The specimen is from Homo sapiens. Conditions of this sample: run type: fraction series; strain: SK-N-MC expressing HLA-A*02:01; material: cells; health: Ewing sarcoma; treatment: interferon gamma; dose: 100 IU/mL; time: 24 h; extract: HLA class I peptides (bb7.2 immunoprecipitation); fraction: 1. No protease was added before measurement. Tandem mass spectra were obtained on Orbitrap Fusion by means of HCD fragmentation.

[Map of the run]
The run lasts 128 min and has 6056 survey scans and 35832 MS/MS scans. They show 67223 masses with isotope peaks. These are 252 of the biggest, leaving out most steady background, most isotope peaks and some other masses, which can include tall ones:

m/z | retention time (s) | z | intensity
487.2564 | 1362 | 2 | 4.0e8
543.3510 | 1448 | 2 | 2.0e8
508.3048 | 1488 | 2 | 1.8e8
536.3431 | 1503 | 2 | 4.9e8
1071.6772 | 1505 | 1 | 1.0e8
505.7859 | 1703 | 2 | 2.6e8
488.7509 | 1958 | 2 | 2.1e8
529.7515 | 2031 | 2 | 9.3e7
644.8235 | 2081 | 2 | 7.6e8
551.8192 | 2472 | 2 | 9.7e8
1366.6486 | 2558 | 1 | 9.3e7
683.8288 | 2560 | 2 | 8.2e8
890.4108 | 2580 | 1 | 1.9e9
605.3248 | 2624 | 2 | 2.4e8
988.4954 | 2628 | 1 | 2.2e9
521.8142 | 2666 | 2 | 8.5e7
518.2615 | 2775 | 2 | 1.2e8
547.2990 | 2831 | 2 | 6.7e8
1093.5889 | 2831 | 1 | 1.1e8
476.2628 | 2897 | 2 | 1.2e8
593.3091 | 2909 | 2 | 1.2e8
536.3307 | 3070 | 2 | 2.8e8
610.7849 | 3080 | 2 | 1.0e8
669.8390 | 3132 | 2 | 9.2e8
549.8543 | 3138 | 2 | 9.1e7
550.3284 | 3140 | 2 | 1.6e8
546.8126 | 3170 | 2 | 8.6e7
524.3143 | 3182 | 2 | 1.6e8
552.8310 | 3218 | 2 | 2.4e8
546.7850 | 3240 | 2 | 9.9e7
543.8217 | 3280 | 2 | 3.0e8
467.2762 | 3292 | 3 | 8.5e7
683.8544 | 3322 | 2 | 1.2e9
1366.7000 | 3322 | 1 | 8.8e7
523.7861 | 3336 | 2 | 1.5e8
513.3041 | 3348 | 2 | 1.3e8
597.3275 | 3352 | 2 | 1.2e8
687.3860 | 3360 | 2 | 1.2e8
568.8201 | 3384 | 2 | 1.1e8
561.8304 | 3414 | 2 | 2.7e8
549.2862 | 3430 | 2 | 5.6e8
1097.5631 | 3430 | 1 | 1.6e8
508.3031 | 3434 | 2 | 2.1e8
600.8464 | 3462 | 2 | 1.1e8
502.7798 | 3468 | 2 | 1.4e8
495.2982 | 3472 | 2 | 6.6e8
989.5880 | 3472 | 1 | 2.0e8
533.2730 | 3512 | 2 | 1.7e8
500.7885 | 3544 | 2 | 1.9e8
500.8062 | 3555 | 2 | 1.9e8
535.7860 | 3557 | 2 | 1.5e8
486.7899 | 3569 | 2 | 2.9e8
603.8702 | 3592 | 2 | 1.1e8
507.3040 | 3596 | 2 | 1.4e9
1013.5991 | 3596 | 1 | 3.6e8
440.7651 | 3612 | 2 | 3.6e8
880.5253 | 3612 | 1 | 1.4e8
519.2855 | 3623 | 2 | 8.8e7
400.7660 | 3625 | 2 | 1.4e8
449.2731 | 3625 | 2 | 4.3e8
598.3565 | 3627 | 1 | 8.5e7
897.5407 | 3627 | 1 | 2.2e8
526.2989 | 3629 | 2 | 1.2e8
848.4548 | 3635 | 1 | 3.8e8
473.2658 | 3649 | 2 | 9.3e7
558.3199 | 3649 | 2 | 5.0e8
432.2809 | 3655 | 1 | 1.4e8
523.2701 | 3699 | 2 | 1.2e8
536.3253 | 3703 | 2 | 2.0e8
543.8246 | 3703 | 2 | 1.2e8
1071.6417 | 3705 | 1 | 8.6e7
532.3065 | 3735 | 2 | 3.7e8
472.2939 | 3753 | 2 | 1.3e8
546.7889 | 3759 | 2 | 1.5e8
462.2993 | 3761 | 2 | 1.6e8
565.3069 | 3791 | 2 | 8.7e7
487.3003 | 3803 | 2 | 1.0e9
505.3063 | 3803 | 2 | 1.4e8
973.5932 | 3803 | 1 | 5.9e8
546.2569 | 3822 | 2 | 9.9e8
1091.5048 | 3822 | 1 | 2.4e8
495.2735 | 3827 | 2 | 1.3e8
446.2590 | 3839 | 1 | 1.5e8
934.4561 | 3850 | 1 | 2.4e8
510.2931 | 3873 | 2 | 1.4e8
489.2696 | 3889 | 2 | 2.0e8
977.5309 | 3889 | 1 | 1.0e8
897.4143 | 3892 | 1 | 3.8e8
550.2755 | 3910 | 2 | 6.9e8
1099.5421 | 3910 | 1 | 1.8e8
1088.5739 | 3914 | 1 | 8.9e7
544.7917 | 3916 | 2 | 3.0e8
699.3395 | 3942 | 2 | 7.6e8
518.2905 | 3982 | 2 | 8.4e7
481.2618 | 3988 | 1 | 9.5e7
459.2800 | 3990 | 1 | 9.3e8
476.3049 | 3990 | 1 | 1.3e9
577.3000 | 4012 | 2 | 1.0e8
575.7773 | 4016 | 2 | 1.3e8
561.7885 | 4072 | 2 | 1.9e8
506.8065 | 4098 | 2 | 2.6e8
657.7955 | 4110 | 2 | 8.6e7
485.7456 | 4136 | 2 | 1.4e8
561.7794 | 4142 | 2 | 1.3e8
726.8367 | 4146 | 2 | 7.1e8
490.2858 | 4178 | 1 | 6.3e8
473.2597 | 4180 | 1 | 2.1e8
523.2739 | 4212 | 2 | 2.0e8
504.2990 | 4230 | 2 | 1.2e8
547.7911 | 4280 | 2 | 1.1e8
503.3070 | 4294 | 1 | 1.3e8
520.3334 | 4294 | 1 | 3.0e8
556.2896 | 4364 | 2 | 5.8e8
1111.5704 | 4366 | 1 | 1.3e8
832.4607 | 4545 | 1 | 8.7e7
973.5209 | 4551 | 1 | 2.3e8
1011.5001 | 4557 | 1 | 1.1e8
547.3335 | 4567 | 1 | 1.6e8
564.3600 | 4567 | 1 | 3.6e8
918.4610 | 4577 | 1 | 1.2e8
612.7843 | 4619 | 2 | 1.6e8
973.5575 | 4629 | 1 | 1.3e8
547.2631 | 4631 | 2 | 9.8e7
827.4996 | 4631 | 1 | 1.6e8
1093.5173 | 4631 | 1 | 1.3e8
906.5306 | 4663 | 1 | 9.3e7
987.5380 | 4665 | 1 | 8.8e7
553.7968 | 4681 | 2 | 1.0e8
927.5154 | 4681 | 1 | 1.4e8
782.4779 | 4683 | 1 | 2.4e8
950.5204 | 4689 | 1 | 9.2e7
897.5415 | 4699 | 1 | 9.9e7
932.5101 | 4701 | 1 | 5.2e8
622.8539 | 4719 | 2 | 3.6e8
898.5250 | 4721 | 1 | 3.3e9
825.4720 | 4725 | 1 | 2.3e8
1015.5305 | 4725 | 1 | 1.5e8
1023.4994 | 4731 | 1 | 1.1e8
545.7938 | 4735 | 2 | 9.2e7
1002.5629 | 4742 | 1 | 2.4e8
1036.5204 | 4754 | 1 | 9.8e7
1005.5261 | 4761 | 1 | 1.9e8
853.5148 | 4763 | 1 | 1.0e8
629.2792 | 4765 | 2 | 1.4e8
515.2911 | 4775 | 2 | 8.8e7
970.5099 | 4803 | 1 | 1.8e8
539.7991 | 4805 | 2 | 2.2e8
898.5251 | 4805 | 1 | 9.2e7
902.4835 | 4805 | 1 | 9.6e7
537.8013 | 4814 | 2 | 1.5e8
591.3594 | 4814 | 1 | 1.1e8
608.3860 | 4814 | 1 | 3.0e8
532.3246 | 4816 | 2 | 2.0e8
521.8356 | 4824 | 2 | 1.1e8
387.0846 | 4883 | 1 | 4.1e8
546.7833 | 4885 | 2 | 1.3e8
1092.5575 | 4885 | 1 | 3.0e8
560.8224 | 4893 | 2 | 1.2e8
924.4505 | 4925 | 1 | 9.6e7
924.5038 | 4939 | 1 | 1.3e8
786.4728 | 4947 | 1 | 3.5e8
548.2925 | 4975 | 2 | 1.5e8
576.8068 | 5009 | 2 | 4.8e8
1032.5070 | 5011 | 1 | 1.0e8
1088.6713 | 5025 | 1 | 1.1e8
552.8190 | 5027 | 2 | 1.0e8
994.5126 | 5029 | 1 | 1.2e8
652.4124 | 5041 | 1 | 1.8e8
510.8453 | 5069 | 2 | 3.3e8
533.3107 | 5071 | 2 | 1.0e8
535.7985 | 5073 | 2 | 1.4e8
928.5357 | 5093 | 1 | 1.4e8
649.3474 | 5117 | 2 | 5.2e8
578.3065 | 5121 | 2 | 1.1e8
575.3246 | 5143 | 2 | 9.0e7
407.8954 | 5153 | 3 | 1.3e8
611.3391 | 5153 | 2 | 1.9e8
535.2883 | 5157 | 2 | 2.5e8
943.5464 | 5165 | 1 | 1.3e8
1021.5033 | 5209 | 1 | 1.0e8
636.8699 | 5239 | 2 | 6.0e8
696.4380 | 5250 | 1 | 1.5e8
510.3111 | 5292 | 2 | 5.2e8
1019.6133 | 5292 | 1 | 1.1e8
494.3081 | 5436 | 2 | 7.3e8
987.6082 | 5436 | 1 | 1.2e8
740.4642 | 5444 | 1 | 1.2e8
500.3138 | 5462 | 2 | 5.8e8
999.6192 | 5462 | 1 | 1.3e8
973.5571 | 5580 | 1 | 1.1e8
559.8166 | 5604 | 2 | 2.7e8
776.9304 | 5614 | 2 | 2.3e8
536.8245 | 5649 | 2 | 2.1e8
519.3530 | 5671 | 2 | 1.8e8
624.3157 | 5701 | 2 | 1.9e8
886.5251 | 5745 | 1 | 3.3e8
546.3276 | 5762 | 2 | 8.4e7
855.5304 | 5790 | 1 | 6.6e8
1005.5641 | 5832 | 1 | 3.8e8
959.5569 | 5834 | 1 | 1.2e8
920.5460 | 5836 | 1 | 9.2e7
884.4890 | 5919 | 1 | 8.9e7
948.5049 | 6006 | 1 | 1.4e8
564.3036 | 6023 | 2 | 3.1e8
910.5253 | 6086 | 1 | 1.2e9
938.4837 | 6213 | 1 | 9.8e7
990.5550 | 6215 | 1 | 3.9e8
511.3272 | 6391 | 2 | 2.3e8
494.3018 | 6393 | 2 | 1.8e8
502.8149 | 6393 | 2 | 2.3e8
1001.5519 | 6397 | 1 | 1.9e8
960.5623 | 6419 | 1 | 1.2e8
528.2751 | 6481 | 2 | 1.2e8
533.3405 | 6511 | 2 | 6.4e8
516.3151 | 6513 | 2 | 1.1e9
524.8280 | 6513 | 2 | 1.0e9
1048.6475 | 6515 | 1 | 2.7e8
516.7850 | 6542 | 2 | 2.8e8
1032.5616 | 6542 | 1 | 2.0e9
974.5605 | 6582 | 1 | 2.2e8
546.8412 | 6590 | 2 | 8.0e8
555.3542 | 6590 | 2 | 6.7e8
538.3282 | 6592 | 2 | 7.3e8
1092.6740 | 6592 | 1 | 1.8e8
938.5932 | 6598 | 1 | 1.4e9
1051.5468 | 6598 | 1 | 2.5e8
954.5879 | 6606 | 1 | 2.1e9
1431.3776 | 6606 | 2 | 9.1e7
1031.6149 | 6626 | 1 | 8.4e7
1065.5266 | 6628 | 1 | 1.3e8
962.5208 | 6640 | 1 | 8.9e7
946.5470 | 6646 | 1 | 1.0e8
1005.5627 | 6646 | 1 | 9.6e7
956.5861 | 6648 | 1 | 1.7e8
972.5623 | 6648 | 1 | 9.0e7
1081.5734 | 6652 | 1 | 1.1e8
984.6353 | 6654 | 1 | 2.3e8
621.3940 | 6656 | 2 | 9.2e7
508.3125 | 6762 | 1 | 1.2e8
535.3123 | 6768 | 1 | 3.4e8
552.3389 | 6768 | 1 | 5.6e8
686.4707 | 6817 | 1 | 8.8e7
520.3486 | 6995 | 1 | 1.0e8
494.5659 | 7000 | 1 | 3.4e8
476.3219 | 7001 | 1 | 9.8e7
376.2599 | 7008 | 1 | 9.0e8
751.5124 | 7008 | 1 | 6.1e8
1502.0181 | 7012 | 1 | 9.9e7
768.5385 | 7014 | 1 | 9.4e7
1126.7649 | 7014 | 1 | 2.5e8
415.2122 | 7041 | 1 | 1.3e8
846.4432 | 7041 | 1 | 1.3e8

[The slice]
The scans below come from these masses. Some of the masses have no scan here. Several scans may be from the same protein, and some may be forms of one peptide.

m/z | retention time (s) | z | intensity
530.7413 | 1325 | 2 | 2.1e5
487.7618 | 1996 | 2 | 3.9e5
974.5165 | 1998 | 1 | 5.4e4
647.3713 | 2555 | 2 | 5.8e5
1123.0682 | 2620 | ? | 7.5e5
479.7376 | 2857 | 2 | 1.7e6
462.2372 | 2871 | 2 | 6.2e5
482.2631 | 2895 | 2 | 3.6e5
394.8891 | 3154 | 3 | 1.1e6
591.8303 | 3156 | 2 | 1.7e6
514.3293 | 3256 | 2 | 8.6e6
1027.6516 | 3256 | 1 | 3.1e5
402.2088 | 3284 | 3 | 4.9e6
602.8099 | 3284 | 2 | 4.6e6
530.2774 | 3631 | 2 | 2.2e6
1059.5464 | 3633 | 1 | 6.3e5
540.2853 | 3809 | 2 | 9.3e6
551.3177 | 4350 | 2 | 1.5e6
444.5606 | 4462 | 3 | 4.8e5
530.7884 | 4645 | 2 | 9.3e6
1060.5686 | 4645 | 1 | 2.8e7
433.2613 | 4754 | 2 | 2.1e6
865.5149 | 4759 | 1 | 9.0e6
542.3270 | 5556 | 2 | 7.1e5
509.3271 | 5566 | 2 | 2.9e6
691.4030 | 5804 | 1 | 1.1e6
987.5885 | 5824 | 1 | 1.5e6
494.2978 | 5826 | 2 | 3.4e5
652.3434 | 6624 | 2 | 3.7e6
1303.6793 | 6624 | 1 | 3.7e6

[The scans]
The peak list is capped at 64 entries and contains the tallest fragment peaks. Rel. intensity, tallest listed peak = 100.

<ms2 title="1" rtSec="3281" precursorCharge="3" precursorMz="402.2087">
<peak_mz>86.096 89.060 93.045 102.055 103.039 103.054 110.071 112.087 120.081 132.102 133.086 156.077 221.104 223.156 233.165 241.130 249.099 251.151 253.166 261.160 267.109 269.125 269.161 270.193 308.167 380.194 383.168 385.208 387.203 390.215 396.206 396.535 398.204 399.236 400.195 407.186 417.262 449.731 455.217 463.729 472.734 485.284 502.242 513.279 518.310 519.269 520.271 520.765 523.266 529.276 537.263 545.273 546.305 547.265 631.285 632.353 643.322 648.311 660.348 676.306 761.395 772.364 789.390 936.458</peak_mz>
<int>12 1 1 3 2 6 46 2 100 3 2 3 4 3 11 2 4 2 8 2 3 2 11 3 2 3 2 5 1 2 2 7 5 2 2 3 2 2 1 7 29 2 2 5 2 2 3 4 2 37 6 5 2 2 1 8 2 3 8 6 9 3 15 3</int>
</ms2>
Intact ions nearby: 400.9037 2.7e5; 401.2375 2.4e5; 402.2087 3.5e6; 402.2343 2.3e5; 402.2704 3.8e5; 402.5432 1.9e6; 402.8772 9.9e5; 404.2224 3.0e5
Suggested sequence: FLRENFEHI, probability 0.99
Annotated peaks: 132.102 y_1; 269.161 y_2; 398.204 y_3; 545.273 y_4; 472.734 y_7^2; 529.276 y_8^2; 261.160 b_2; 417.262 b_3; 546.305 b_4; 660.348 b_5; 936.458 b_7; 537.263 b_8^2; 251.151 y_2-H2O; 380.194 y_3-H2O; 463.729 y_7-H2O^2; 520.271 y_8-H2O^2; 520.765 y_8-NH3^2; 643.322 b_5-NH3; 233.165 a_2; 518.310 a_4; 632.353 a_5; 396.206 precursor-H2O^3; 396.535 precursor-NH3^3; 249.099 int(EH-H2O); 267.109 int(EH); 270.193 int(LR); 399.236 int(LRE); 400.195 int(REN); 513.279 int(LREN); 547.265 int(RENF); 86.096 immonium L/I; 102.055 immonium E; 110.071 immonium H; 112.087 immonium R-NH3; 120.081 immonium F

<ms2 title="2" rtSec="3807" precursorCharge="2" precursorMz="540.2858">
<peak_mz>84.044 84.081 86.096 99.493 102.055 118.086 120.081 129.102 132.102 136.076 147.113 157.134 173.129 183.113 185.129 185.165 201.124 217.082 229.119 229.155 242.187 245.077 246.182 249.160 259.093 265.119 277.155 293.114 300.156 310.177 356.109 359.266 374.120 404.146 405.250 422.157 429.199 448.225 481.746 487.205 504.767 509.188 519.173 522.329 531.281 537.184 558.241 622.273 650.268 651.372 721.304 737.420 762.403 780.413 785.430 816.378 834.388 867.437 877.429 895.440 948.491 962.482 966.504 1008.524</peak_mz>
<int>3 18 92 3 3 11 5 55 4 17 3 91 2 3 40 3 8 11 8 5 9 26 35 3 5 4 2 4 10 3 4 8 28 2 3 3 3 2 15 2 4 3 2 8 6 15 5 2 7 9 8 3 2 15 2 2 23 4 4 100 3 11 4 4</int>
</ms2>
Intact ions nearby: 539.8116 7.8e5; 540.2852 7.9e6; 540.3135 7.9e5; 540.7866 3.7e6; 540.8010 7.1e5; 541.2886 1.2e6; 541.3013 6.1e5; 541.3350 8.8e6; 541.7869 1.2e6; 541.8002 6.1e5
Suggested sequence: ALDEEYLKV, probability 0.99
Annotated peaks: 118.086 y_1; 246.182 y_2; 359.266 y_3; 522.329 y_4; 651.372 y_5; 780.413 y_6; 895.440 y_7; 448.225 y_7^2; 1008.524 y_8; 504.767 y_8^2; 185.129 b_2; 300.156 b_3; 429.199 b_4; 558.241 b_5; 721.304 b_6; 834.388 b_7; 962.482 b_8; 481.746 b_8^2; 229.155 y_2-NH3; 762.403 y_6-H2O; 877.429 y_7-H2O; 816.378 b_7-H2O; 157.134 a_2; 531.281 precursor-H2O^2; 201.124 int(LD-CO); 217.082 int(DE-CO); 229.119 int(LD); 242.187 int(LK); 245.077 int(DE); 249.160 int(YL-CO); 259.093 int(EE); 265.119 int(EY-CO); 277.155 int(YL); 293.114 int(EY); 356.109 int(DEE-H2O); 374.120 int(DEE); 404.146 int(EEY-H2O); 405.250 int(YLK); 422.157 int(EEY); 487.205 int(LDEE); 537.184 int(DEEY); 84.044 immonium E-H2O; 84.081 immonium K-NH3; 86.096 immonium L/I; 102.055 immonium E; 136.076 immonium Y

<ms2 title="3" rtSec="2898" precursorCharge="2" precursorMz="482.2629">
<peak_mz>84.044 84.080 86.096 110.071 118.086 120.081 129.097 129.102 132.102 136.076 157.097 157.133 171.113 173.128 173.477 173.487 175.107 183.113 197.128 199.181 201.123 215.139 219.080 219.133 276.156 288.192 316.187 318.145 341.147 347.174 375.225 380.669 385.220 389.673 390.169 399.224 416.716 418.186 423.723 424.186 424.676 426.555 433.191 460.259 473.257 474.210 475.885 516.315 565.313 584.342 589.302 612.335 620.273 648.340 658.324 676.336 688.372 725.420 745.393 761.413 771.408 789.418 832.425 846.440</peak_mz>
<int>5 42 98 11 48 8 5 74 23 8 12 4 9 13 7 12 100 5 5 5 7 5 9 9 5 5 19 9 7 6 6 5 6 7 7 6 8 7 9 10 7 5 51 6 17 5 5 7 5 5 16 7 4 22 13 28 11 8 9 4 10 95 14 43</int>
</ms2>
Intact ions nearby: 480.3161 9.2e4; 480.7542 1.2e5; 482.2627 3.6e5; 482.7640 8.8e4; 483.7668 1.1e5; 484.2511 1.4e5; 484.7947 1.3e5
Suggested sequence: KAM[Oxidation]LESIGV, probability 0.99
Annotated peaks: 118.086 y_1; 175.107 y_2; 288.192 y_3; 375.225 y_4; 347.174 b_3; 460.259 b_4; 589.302 b_5; 676.336 b_6; 789.418 b_7; 846.440 b_8; 423.723 b_8^2; 157.097 y_2-H2O; 183.113 b_2-NH3; 612.335 b_6-CH4SO; 658.324 b_6-H2O; 725.420 b_7-CH4SO; 771.408 b_7-H2O; 648.340 a_6; 473.257 precursor-H2O^2; 171.113 int(IG); 173.128 int(SI-CO); 201.123 int(SI); 219.080 int(AM[Oxidation]); 390.169 int(M[Oxidation]LE); 84.044 immonium E-H2O; 84.080 immonium K-NH3; 86.096 immonium L/I

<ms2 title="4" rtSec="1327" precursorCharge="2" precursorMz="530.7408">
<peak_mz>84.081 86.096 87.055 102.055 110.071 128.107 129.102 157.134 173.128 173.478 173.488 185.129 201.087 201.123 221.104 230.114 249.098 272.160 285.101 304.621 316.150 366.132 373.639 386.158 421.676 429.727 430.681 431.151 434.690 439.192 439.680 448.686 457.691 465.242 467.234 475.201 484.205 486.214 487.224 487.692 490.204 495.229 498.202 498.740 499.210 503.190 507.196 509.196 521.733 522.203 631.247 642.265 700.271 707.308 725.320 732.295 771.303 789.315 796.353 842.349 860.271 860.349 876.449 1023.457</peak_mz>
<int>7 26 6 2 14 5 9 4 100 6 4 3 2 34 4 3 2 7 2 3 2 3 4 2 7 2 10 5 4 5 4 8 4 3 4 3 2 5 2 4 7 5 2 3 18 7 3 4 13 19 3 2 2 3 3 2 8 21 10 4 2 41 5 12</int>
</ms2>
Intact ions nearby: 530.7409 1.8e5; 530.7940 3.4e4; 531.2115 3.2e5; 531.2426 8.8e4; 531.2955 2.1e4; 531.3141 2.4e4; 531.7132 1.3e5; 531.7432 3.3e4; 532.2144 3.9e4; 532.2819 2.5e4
Suggested sequence: SLAGTQHM[Oxidation]EA, probability 0.99
Annotated peaks: 366.132 y_3; 503.190 y_4; 631.247 y_5; 732.295 y_6; 789.315 y_7; 860.349 y_8; 430.681 y_8^2; 487.224 y_9^2; 201.123 b_2; 272.160 b_3; 486.214 b_9^2; 201.087 y_2-H2O; 439.192 y_4-CH4SO; 725.320 y_7-CH4SO; 771.303 y_7-H2O; 386.158 y_7-H2O^2; 796.353 y_8-CH4SO; 842.349 y_8-H2O; 421.676 y_8-H2O^2; 173.128 a_2; 498.740 precursor-CH4SO^2; 521.733 precursor-H2O^2; 157.134 int(LA-CO); 185.129 int(LA); 230.114 int(TQ); 285.101 int(HM[Oxidation]); 86.096 immonium L/I; 102.055 immonium E; 110.071 immonium H

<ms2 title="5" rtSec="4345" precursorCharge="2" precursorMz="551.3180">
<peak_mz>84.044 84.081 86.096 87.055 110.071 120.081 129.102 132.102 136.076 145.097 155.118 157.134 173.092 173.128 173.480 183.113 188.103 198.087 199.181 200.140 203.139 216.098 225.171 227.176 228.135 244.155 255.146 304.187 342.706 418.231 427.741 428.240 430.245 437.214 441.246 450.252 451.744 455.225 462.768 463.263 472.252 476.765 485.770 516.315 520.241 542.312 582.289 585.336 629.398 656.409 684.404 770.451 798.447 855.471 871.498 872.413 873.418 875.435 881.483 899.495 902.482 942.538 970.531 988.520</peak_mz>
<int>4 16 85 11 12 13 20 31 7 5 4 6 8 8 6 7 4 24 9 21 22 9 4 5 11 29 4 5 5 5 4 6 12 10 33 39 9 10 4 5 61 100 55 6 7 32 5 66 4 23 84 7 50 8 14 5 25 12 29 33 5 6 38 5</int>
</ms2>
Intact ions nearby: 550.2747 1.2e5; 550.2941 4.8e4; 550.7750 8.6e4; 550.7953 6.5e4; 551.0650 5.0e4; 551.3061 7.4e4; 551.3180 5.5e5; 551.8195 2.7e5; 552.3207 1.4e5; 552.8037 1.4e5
Suggested sequence: RLSDLVNTAI, probability 0.95
Annotated peaks: 132.102 y_1; 203.139 y_2; 304.187 y_3; 418.231 y_4; 472.252 b_4; 585.336 b_5; 684.404 b_6; 342.706 b_6^2; 798.447 b_7; 899.495 b_8; 450.252 b_8^2; 970.531 b_9; 485.770 b_9^2; 455.225 b_4-NH3; 881.483 b_8-H2O; 441.246 b_8-H2O^2; 476.765 b_9-H2O^2; 656.409 a_6; 770.451 a_7; 871.498 a_8; 942.538 a_9; 542.312 precursor-H2O^2; 145.097 int(TA-CO); 173.092 int(TA); 188.103 int(NT-CO); 198.087 int(NT-H2O); 216.098 int(NT); 86.096 immonium L/I; 87.055 immonium N

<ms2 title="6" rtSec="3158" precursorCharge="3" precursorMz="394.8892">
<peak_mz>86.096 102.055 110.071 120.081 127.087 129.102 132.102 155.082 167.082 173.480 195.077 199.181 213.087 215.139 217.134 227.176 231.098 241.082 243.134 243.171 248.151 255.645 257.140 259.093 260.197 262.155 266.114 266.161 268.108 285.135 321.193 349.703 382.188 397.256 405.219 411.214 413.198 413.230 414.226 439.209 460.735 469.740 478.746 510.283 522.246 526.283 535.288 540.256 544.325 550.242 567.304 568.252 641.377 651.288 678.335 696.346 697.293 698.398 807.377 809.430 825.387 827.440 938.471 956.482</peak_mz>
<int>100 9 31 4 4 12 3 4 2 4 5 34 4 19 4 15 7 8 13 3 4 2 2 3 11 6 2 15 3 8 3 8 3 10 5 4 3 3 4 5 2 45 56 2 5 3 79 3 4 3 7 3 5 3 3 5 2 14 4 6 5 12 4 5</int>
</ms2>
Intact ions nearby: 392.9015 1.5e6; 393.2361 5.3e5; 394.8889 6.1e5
Suggested sequence: ILEEGPFHKI, probability 0.99
Annotated peaks: 132.102 y_1; 260.197 y_2; 397.256 y_3; 544.325 y_4; 641.377 y_5; 321.193 y_5^2; 698.398 y_6; 349.703 y_6^2; 827.440 y_7; 414.226 y_7^2; 956.482 y_8; 478.746 y_8^2; 535.288 y_9^2; 227.176 b_2; 526.283 b_9^2; 243.171 y_2-NH3; 809.430 y_7-H2O; 405.219 y_7-H2O^2; 938.471 y_8-H2O; 469.740 y_8-H2O^2; 199.181 a_2; 127.087 int(GP-CO); 155.082 int(GP); 215.139 int(LE-CO); 231.098 int(EE-CO); 241.082 int(EE-H2O); 243.134 int(LE); 257.140 int(FH-CO); 259.093 int(EE); 266.161 int(HK); 285.135 int(FH); 382.188 int(PFH); 413.230 int(FHK); 439.209 int(GPFH); 510.283 int(PFHK); 86.096 immonium L/I; 102.055 immonium E; 110.071 immonium H; 120.081 immonium F

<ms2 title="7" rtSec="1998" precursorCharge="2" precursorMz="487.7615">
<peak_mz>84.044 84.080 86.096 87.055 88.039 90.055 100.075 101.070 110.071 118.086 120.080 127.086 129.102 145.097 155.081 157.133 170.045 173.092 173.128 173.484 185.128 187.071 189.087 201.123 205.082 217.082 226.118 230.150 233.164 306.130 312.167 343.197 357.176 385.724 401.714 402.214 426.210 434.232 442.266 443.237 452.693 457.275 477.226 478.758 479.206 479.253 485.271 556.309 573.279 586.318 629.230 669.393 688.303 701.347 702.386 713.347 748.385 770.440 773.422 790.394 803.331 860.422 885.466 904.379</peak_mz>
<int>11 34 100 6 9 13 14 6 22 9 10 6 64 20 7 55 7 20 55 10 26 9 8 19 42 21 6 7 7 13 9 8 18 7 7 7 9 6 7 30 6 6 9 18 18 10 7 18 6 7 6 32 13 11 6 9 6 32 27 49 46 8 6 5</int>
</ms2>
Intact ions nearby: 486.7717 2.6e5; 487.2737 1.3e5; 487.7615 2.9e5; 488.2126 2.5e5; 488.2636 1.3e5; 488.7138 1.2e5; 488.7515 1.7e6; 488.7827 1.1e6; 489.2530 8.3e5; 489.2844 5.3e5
Suggested sequence: ALKENITDA, probability 0.99
Annotated peaks: 90.055 y_1; 205.082 y_2; 306.130 y_3; 790.394 y_7; 185.128 b_2; 442.266 b_4; 556.309 b_5; 669.393 b_6; 770.440 b_7; 385.724 b_7^2; 885.466 b_8; 443.237 b_8^2; 187.071 y_2-H2O; 434.232 b_8-H2O^2; 157.133 a_2; 478.758 precursor-H2O^2; 479.253 precursor-NH3^2; 189.087 int(TD-CO); 217.082 int(TD); 357.176 int(ENI); 485.271 int(LKEN); 84.044 immonium E-H2O; 84.080 immonium K-NH3; 86.096 immonium L/I; 87.055 immonium N; 88.039 immonium D

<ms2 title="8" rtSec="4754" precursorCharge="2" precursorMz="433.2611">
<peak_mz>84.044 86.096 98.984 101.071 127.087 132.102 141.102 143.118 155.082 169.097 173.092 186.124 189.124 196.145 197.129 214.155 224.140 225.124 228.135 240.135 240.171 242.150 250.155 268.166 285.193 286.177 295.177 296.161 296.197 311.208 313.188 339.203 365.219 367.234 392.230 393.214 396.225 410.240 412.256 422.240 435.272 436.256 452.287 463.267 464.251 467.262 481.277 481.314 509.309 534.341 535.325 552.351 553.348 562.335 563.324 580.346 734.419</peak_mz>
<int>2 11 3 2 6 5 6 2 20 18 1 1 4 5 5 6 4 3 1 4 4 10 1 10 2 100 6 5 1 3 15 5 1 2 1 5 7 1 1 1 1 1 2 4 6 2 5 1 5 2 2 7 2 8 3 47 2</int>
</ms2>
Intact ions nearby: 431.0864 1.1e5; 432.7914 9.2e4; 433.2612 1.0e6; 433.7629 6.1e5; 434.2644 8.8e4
Suggested sequence: QLAPAVPGL, probability 0.99
Annotated peaks: 132.102 y_1; 189.124 y_2; 286.177 y_3; 242.150 b_2; 313.188 b_3; 410.240 b_4; 481.277 b_5; 580.346 b_6; 734.419 b_8; 268.166 y_3-H2O; 367.234 y_4-H2O; 224.140 b_2-H2O; 225.124 b_2-NH3; 295.177 b_3-H2O; 296.161 b_3-NH3; 392.230 b_4-H2O; 393.214 b_4-NH3; 463.267 b_5-H2O; 464.251 b_5-NH3; 562.335 b_6-H2O; 563.324 b_6-NH3; 101.071 a_1; 214.155 a_2; 285.193 a_3; 552.351 a_6; 127.087 int(PG-CO); 141.102 int(AP-CO); 155.082 int(PG); 169.097 int(AP); 197.129 int(VP); 240.135 int(APA); 339.203 int(APAV); 365.219 int(PAVP); 422.240 int(PAVPG); 84.044 immonium Q-NH3; 86.096 immonium L/I

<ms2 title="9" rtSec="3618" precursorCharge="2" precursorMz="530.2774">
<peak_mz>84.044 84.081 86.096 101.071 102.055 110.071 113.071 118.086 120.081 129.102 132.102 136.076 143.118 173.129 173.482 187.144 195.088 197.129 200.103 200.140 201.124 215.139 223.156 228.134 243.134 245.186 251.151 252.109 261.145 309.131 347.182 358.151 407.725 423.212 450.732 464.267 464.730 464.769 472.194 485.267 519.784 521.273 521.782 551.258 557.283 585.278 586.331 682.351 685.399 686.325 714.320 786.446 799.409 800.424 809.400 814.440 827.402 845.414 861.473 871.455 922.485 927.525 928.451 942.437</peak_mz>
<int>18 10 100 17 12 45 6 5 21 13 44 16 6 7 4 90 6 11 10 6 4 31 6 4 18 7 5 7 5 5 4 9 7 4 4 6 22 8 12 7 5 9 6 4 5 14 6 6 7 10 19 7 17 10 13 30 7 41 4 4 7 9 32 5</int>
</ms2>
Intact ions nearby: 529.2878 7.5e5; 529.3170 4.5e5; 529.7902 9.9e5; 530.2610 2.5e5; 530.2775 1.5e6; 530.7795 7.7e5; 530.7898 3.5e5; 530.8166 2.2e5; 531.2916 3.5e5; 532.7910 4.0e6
Suggested sequence: TLYGHNLEI, probability 0.98
Annotated peaks: 132.102 y_1; 261.145 y_2; 682.351 y_6; 845.414 y_7; 423.212 y_7^2; 215.139 b_2; 686.325 b_6; 799.409 b_7; 928.451 b_8; 464.730 b_8^2; 243.134 y_2-H2O; 827.402 y_7-H2O; 197.129 b_2-H2O; 187.144 a_2; 521.273 precursor-H2O^2; 195.088 int(GH); 200.140 int(NL-CO); 228.134 int(NL); 252.109 int(HN); 309.131 int(GHN); 358.151 int(YGH); 472.194 int(YGHN); 84.044 immonium E-H2O; 86.096 immonium L/I; 102.055 immonium E; 110.071 immonium H; 136.076 immonium Y

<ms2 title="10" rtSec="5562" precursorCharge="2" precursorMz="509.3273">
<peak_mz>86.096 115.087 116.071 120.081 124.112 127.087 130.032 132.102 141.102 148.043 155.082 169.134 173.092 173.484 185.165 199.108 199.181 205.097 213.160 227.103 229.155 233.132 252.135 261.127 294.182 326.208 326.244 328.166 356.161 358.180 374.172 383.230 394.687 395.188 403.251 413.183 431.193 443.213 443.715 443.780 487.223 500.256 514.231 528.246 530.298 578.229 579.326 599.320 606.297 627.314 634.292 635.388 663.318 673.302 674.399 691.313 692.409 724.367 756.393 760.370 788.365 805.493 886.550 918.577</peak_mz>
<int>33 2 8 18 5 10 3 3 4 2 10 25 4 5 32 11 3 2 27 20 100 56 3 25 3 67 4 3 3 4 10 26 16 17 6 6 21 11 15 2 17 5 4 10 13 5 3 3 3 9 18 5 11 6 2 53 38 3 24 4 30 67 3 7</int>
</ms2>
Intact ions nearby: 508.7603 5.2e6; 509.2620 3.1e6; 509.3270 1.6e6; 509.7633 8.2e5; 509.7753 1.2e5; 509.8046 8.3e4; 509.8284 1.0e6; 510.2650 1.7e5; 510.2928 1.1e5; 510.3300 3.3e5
Suggested sequence: VLLGFRSLL, probability 0.90
Annotated peaks: 132.102 y_1; 635.388 y_5; 692.409 y_6; 805.493 y_7; 403.251 y_7^2; 918.577 y_8; 213.160 b_2; 326.244 b_3; 886.550 b_8; 443.780 b_8^2; 674.399 y_6-H2O; 185.165 a_2; 86.096 immonium L/I; 120.081 immonium F

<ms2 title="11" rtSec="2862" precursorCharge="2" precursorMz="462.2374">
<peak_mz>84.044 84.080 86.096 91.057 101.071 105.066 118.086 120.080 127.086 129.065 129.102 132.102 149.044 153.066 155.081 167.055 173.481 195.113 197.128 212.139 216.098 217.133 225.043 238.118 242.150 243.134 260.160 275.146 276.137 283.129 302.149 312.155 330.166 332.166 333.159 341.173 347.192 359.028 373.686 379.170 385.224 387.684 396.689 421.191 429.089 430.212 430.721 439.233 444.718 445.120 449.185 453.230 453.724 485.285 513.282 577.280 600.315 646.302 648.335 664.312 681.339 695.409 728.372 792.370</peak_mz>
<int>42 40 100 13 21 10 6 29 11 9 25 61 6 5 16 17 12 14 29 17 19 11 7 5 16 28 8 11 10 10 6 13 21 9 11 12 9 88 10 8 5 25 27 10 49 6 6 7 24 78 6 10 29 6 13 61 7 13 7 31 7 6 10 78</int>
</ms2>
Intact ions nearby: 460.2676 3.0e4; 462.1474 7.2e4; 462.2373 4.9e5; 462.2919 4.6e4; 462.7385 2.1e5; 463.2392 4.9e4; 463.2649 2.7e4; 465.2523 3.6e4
Suggested sequence: KM[Oxidation]GPFSQI, probability 0.99
Annotated peaks: 132.102 y_1; 260.160 y_2; 347.192 y_3; 648.335 y_6; 276.137 b_2; 333.159 b_3; 430.212 b_4; 577.280 b_5; 664.312 b_6; 792.370 b_7; 396.689 b_7^2; 242.150 y_2-H2O; 243.134 y_2-NH3; 330.166 y_3-NH3; 212.139 b_2-CH4SO; 513.282 b_5-CH4SO; 600.315 b_6-CH4SO; 646.302 b_6-H2O; 728.372 b_7-CH4SO; 387.684 b_7-H2O^2; 453.230 precursor-H2O^2; 453.724 precursor-NH3^2; 127.086 int(GP-CO); 155.081 int(GP); 216.098 int(SQ); 302.149 int(GPF); 449.185 int(M[Oxidation]GPF); 84.044 immonium Q-NH3; 84.080 immonium K-NH3; 86.096 immonium L/I; 101.071 immonium Q; 120.080 immonium F

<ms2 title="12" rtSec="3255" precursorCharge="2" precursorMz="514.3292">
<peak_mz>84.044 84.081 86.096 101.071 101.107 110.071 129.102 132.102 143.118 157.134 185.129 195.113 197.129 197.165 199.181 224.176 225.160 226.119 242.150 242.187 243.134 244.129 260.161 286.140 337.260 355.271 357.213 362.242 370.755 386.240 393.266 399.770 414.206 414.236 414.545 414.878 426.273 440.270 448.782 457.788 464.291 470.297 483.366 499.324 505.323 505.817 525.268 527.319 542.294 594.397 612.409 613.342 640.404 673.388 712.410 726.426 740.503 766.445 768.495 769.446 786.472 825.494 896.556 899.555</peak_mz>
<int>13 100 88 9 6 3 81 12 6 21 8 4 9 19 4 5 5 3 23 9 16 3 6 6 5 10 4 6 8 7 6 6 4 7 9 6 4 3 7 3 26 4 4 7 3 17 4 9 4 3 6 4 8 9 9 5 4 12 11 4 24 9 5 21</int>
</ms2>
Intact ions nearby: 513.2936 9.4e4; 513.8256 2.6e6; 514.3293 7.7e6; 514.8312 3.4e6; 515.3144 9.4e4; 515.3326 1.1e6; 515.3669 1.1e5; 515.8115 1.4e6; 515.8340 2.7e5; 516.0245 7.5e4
Suggested sequence: KLLKDGIQL, probability 0.99
Annotated peaks: 132.102 y_1; 260.161 y_2; 673.388 y_6; 786.472 y_7; 899.555 y_8; 242.187 b_2; 355.271 b_3; 483.366 b_4; 768.495 b_7; 896.556 b_8; 448.782 b_8^2; 242.150 y_2-H2O; 243.134 y_2-NH3; 769.446 y_7-NH3; 224.176 b_2-H2O; 225.160 b_2-NH3; 337.260 b_3-H2O; 440.270 b_8-NH3^2; 101.107 a_1; 740.503 a_7; 505.323 precursor-H2O^2; 505.817 precursor-NH3^2; 286.140 int(DGI); 357.213 int(LKD); 414.236 int(LKDG); 470.297 int(LLKD); 84.044 immonium Q-NH3; 84.081 immonium K-NH3; 86.096 immonium L/I; 101.071 immonium Q

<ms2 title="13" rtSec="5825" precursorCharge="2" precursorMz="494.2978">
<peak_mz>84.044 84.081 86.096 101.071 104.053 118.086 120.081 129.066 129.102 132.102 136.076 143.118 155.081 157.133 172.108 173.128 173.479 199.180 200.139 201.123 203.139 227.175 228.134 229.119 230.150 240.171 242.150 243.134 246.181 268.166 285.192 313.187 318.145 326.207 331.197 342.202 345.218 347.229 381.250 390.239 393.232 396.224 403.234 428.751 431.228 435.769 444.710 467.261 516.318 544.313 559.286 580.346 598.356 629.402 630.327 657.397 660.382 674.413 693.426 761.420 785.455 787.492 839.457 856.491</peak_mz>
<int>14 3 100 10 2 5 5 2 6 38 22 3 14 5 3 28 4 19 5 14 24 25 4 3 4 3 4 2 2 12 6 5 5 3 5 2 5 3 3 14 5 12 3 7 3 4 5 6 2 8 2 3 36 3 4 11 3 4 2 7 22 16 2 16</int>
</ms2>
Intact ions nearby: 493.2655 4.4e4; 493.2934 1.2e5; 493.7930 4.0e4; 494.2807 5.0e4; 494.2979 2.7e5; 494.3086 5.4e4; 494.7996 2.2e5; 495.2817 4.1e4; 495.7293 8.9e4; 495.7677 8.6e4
Suggested sequence: LLYPGLQAL, probability 0.99
Annotated peaks: 132.102 y_1; 203.139 y_2; 331.197 y_3; 598.356 y_6; 761.420 y_7; 227.175 b_2; 390.239 b_3; 544.313 b_5; 657.397 b_6; 785.455 b_7; 856.491 b_8; 313.187 y_3-H2O; 199.180 a_2; 516.318 a_5; 629.402 a_6; 155.081 int(PG); 242.150 int(LQ); 268.166 int(PGL); 318.145 int(YPG); 396.224 int(PGLQ); 431.228 int(LYPG); 467.261 int(PGLQA); 84.044 immonium Q-NH3; 86.096 immonium L/I; 101.071 immonium Q; 136.076 immonium Y

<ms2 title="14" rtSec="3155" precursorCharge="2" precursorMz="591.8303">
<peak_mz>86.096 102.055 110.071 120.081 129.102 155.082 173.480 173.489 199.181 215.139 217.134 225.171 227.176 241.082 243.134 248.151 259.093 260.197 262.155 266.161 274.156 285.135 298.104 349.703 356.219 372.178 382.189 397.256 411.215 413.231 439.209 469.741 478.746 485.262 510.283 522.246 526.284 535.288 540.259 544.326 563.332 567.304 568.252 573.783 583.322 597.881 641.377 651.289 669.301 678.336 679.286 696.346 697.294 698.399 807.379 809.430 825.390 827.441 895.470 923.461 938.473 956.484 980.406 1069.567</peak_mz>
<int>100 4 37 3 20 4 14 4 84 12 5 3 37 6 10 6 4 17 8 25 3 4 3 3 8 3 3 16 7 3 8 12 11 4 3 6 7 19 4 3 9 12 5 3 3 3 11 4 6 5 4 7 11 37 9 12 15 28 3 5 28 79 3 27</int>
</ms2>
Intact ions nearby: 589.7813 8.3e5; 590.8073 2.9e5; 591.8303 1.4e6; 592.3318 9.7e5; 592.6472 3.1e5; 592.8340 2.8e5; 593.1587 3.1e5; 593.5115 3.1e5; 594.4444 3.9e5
The same neutral mass as scan 6, at another charge and at about the same time. The peaks in common include scan 6's y_4, y_5, y_6, y_6^2, y_7, y_8, y_8^2 and y_9^2.
Suggested sequence: ILEEGPFHKI, probability 0.99
Annotated peaks: 260.197 y_2; 397.256 y_3; 544.326 y_4; 641.377 y_5; 698.399 y_6; 349.703 y_6^2; 827.441 y_7; 956.484 y_8; 478.746 y_8^2; 1069.567 y_9; 535.288 y_9^2; 227.176 b_2; 356.219 b_3; 485.262 b_4; 923.461 b_8; 526.284 b_9^2; 809.430 y_7-H2O; 938.473 y_8-H2O; 469.741 y_8-H2O^2; 199.181 a_2; 895.470 a_8; 583.322 precursor-NH3^2; 155.082 int(GP); 215.139 int(LE-CO); 241.082 int(EE-H2O); 243.134 int(LE); 259.093 int(EE); 266.161 int(HK); 285.135 int(FH); 372.178 int(LEE); 382.189 int(PFH); 413.231 int(FHK); 439.209 int(GPFH); 510.283 int(PFHK); 86.096 immonium L/I; 102.055 immonium E; 110.071 immonium H; 120.081 immonium F

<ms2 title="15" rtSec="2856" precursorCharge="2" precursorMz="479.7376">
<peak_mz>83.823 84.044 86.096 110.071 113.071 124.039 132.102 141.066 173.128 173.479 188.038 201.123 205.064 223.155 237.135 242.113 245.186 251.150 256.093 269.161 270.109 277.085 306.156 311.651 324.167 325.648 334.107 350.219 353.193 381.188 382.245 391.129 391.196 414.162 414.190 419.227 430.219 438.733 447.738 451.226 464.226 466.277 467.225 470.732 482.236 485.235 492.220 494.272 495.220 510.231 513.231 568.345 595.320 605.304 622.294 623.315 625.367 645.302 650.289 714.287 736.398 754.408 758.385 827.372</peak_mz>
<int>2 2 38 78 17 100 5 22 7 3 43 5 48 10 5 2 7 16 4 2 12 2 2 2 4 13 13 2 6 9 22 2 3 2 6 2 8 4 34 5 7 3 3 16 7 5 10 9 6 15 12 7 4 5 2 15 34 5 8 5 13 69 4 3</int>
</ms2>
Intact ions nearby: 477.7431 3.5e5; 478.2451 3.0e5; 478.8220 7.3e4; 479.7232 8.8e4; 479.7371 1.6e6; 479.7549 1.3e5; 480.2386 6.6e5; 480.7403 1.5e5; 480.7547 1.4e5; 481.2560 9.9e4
Suggested sequence: GM[Oxidation]EGSVHLI, probability 0.99
Annotated peaks: 132.102 y_1; 245.186 y_2; 382.245 y_3; 568.345 y_5; 625.367 y_6; 754.408 y_7; 451.226 y_8^2; 205.064 b_2; 334.107 b_3; 391.129 b_4; 714.287 b_7; 827.372 b_8; 414.190 b_8^2; 736.398 y_7-H2O; 419.227 y_8-CH4SO^2; 141.066 b_2-CH4SO; 270.109 b_3-CH4SO; 414.162 b_5-CH4SO; 513.231 b_6-CH4SO; 650.289 b_7-CH4SO; 447.738 precursor-CH4SO^2; 470.732 precursor-H2O^2; 223.155 int(HL-CO); 237.135 int(VH); 251.150 int(HL); 277.085 int(M[Oxidation]E); 306.156 int(SVH-H2O); 324.167 int(SVH); 350.219 int(VHL); 381.188 int(GSVH); 84.044 immonium E-H2O; 86.096 immonium L/I; 110.071 immonium H

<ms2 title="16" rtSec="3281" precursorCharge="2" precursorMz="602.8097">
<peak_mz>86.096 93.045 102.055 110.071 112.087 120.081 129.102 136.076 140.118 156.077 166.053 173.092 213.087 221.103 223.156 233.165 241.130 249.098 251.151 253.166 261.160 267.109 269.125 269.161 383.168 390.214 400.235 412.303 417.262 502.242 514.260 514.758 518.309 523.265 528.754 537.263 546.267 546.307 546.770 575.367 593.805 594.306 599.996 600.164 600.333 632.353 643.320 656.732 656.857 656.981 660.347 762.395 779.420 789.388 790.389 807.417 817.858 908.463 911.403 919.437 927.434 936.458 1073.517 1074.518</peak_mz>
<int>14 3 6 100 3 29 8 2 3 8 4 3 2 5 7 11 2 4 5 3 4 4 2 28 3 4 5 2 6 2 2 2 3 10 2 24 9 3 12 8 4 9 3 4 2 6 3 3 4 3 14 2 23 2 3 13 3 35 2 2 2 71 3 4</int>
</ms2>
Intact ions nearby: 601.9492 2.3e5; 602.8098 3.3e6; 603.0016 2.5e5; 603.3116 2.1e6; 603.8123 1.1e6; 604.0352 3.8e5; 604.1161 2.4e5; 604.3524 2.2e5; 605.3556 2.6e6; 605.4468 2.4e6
The same neutral mass as scan 1, at another charge and at about the same time. Shared peaks include scan 1's b_2, b_3, b_4, b_5, b_7, b_8^2 and y_2.
Suggested sequence: FLRENFEHI, probability 0.99
Annotated peaks: 269.161 y_2; 261.160 b_2; 417.262 b_3; 546.307 b_4; 660.347 b_5; 807.417 b_6; 936.458 b_7; 1073.517 b_8; 537.263 b_8^2; 251.151 y_2-H2O; 927.434 y_7-NH3; 400.235 b_3-NH3; 643.320 b_5-NH3; 790.389 b_6-NH3; 919.437 b_7-NH3; 528.754 b_8-NH3^2; 233.165 a_2; 518.309 a_4; 632.353 a_5; 779.420 a_6; 908.463 a_7; 593.805 precursor-H2O^2; 249.098 int(EH-H2O); 267.109 int(EH); 86.096 immonium L/I; 102.055 immonium E; 110.071 immonium H; 112.087 immonium R-NH3; 120.081 immonium F

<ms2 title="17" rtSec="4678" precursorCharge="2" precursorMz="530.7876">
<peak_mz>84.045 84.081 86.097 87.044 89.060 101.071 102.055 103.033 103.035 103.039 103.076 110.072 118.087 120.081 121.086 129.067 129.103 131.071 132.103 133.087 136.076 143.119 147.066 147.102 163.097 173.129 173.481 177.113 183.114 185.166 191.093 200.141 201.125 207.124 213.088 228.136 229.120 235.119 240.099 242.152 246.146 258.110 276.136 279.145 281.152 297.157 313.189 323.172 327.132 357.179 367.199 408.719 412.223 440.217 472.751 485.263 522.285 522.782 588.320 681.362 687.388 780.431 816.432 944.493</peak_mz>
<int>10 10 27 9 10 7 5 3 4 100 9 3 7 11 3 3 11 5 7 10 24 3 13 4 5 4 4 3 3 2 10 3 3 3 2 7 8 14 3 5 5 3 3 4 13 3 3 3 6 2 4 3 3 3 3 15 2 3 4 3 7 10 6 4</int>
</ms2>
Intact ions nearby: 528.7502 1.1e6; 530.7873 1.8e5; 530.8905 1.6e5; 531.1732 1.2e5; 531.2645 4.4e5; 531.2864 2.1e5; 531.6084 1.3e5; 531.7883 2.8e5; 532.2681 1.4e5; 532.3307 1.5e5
Suggested sequence: IQPDNIVYV, probability 0.95
Annotated peaks: 118.087 y_1; 281.152 y_2; 242.152 b_2; 681.362 b_6; 780.431 b_7; 84.045 immonium Q-NH3; 86.097 immonium L/I; 101.071 immonium Q; 136.076 immonium Y
Another precursor seems to contribute: QLAFQVEQV (2+), giving 246.146 y_2; 313.189 b_3; 588.320 b_5; 687.388 b_6; 816.432 b_7; 944.493 b_8

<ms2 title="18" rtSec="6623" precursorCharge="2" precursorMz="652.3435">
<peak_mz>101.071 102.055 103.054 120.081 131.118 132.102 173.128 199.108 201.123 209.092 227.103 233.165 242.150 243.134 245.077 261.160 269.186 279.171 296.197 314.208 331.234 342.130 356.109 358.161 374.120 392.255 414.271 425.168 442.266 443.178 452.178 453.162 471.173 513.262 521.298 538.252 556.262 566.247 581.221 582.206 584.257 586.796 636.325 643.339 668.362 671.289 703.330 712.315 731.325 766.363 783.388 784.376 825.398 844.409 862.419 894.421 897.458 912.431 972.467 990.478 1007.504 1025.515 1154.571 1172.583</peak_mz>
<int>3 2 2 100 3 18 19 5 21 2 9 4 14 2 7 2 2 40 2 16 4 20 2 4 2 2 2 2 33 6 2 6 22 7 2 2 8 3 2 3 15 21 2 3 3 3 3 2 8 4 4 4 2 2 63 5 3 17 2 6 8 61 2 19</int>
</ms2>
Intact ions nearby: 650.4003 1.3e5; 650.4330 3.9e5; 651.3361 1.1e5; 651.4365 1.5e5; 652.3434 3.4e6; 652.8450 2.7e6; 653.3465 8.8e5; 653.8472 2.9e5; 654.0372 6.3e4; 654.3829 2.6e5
Suggested sequence: SLLQPEDELFL, probability 0.99
Annotated peaks: 132.102 y_1; 279.171 y_2; 392.255 y_3; 521.298 y_4; 636.325 y_5; 862.419 y_7; 990.478 y_8; 201.123 b_2; 314.208 b_3; 442.266 b_4; 668.362 b_6; 783.388 b_7; 912.431 b_8; 1025.515 b_9; 1172.583 b_10; 261.160 y_2-H2O; 844.409 y_7-H2O; 972.467 y_8-H2O; 296.197 b_3-H2O; 766.363 b_7-NH3; 894.421 b_8-H2O; 1007.504 b_9-H2O; 1154.571 b_10-H2O; 173.128 a_2; 414.271 a_4; 643.339 precursor-H2O^2; 199.108 int(PE-CO); 209.092 int(PE-H2O); 227.103 int(PE); 242.150 int(LQ); 243.134 int(EL); 245.077 int(ED); 342.130 int(PED); 356.109 int(EDE-H2O); 358.161 int(DEL); 374.120 int(EDE); 471.173 int(PEDE); 584.257 int(PEDEL); 731.325 int(PEDELF); 101.071 immonium Q; 102.055 immonium E; 120.081 immonium F

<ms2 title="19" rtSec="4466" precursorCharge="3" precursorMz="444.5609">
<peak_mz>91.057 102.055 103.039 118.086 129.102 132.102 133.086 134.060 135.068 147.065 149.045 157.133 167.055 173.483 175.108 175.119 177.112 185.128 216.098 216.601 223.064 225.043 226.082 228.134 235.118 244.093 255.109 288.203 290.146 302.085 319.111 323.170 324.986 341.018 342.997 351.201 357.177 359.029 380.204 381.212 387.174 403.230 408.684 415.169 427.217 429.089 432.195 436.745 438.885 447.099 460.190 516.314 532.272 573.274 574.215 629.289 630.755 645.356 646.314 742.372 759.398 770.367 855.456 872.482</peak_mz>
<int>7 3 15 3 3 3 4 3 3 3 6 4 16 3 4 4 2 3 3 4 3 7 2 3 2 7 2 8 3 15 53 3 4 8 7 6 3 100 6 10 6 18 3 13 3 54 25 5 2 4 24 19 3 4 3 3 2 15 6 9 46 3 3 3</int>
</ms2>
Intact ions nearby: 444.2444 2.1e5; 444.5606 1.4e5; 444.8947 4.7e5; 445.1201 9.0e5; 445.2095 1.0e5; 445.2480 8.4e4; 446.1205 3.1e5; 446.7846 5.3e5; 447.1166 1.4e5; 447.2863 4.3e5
Suggested sequence: no reliable match

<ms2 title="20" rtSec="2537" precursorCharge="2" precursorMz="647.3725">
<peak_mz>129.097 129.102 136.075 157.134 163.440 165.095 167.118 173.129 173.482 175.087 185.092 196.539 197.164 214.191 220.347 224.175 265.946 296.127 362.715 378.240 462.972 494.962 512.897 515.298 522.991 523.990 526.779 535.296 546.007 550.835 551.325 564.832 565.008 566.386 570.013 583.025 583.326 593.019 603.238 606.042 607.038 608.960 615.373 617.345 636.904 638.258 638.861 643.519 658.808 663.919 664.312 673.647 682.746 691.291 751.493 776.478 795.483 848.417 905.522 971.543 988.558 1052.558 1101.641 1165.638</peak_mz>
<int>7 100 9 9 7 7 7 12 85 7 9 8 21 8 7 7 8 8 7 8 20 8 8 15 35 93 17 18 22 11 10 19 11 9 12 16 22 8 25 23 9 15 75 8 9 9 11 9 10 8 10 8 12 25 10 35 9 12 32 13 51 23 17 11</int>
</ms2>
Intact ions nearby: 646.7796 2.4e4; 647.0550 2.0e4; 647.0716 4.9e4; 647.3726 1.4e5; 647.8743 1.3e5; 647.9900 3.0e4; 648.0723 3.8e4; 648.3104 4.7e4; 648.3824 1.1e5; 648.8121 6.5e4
Suggested sequence: KIM[Oxidation]EKIRNVF, probability 0.99
Annotated peaks: 535.296 y_4; 776.478 y_6; 905.522 y_7; 1052.558 y_8; 526.779 y_8^2; 1165.638 y_9; 583.326 y_9^2; 515.298 b_8^2; 564.832 b_9^2; 988.558 y_8-CH4SO; 1101.641 y_9-CH4SO; 551.325 y_9-CH4SO^2; 224.175 b_2-H2O; 214.191 a_2; 615.373 precursor-CH4SO^2; 638.861 precursor-NH3^2

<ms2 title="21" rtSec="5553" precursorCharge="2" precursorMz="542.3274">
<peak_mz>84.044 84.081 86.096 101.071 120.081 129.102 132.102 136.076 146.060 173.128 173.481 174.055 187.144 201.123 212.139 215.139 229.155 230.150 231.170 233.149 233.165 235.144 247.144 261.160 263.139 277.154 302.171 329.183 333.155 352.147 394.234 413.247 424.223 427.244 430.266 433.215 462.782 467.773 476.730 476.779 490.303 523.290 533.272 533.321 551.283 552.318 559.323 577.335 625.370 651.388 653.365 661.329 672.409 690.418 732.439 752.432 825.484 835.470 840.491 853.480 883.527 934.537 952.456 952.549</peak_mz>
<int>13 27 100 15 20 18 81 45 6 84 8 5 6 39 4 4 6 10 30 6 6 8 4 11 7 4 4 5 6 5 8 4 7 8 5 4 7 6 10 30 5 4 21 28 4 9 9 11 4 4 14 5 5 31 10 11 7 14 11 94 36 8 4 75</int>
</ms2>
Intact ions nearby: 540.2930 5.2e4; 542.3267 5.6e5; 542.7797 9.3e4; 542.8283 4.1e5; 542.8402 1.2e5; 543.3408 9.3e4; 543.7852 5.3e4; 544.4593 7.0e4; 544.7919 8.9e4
Suggested sequence: SLTKFLYVL, probability 0.99
Annotated peaks: 132.102 y_1; 231.170 y_2; 394.234 y_3; 883.527 y_7; 201.123 b_2; 302.171 b_3; 430.266 b_4; 577.335 b_5; 690.418 b_6; 853.480 b_7; 427.244 b_7^2; 952.549 b_8; 476.779 b_8^2; 559.323 b_5-H2O; 672.409 b_6-H2O; 835.470 b_7-H2O; 934.537 b_8-H2O; 467.773 b_8-H2O^2; 173.128 a_2; 825.484 a_7; 533.321 precursor-H2O^2; 187.144 int(LT-CO); 212.139 int(TK-H2O); 215.139 int(LT); 230.150 int(TK); 233.165 int(FL-CO); 235.144 int(YV-CO); 261.160 int(FL); 263.139 int(YV); 277.154 int(LY); 424.223 int(FLY); 490.303 int(LTKF); 523.290 int(FLYV); 552.318 int(KFLY); 84.081 immonium K-NH3; 86.096 immonium L/I; 120.081 immonium F; 136.076 immonium Y

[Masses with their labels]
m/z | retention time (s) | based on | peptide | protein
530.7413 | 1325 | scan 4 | SLAGTQHM[Oxidation]EA | SLFN11 (or a close relative)
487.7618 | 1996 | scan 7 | ALKENITDA | NUP133
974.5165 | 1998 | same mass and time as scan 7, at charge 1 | ALKENITDA | NUP133
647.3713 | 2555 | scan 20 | KIM[Oxidation]EKIRNVF | SLFN11 (or a close relative)
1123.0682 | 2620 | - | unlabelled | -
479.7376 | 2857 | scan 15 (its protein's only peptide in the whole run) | GM[Oxidation]EGSVHLI | NR2C1 (rests on one peptide)
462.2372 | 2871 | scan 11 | KM[Oxidation]GPFSQI | SRP54
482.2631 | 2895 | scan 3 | KAM[Oxidation]LESIGV | YARS1
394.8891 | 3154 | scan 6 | ILEEGPFHKI | SLFN11
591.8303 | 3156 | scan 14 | ILEEGPFHKI | SLFN11
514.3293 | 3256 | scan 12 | KLLKDGIQL | NUP133
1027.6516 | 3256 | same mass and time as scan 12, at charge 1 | KLLKDGIQL | NUP133
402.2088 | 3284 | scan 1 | FLRENFEHI | SLFN11
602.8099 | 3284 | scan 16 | FLRENFEHI | SLFN11
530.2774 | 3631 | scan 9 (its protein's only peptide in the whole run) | TLYGHNLEI | WDR5B (rests on one peptide)
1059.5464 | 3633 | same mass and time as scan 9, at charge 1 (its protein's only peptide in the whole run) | TLYGHNLEI | WDR5B (rests on one peptide)
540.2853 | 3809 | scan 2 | ALDEEYLKV | YARS1
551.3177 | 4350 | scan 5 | RLSDLVNTAI | NUP133
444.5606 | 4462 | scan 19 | unlabelled | -
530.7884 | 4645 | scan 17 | IQPDNIVYV | SRP54
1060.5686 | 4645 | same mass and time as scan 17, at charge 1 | IQPDNIVYV | SRP54
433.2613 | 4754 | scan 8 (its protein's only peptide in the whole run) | QLAPAVPGL | MAP1S (rests on one peptide)
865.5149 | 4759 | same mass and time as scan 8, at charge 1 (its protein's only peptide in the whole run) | QLAPAVPGL | MAP1S (rests on one peptide)
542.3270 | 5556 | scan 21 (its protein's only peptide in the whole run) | SLTKFLYVL | ELP4 (rests on one peptide)
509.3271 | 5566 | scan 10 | VLLGFRSLL | SLFN11 (or a close relative)
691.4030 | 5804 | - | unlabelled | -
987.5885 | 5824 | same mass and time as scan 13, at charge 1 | LLYPGLQAL | YARS1
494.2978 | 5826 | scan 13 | LLYPGLQAL | YARS1
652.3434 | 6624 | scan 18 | SLLQPEDELFL | SMYD4
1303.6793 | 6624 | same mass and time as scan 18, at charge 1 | SLLQPEDELFL | SMYD4

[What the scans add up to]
- Scans 1, 4, 6, 10, 14, 16 and 20: 5 peptides of Schlafen family member 11 (SLFN11, Q7Z7L1). These scans cover residues 160-169, 540-549, 557-565, 611-620 and 654-662 of its 901 residues. 3 of the peptides could also come from a close relative.
- Scans 2, 3 and 13: 3 peptides of Tyrosine--tRNA ligase, cytoplasmic (YARS1, P54577). These scans cover residues 102-110 and 164-179 of its 528 residues.
- Scans 5, 7 and 12: 3 peptides of Nuclear pore complex protein Nup133 (NUP133, Q8WUM0). These scans cover residues 315-323, 659-668 and 1107-1115 of its 1156 residues.
- Scans 11 and 17: 2 peptides of Signal recognition particle subunit SRP54 (SRP54, P61011). These scans cover residues 212-220 and 341-348 of its 504 residues.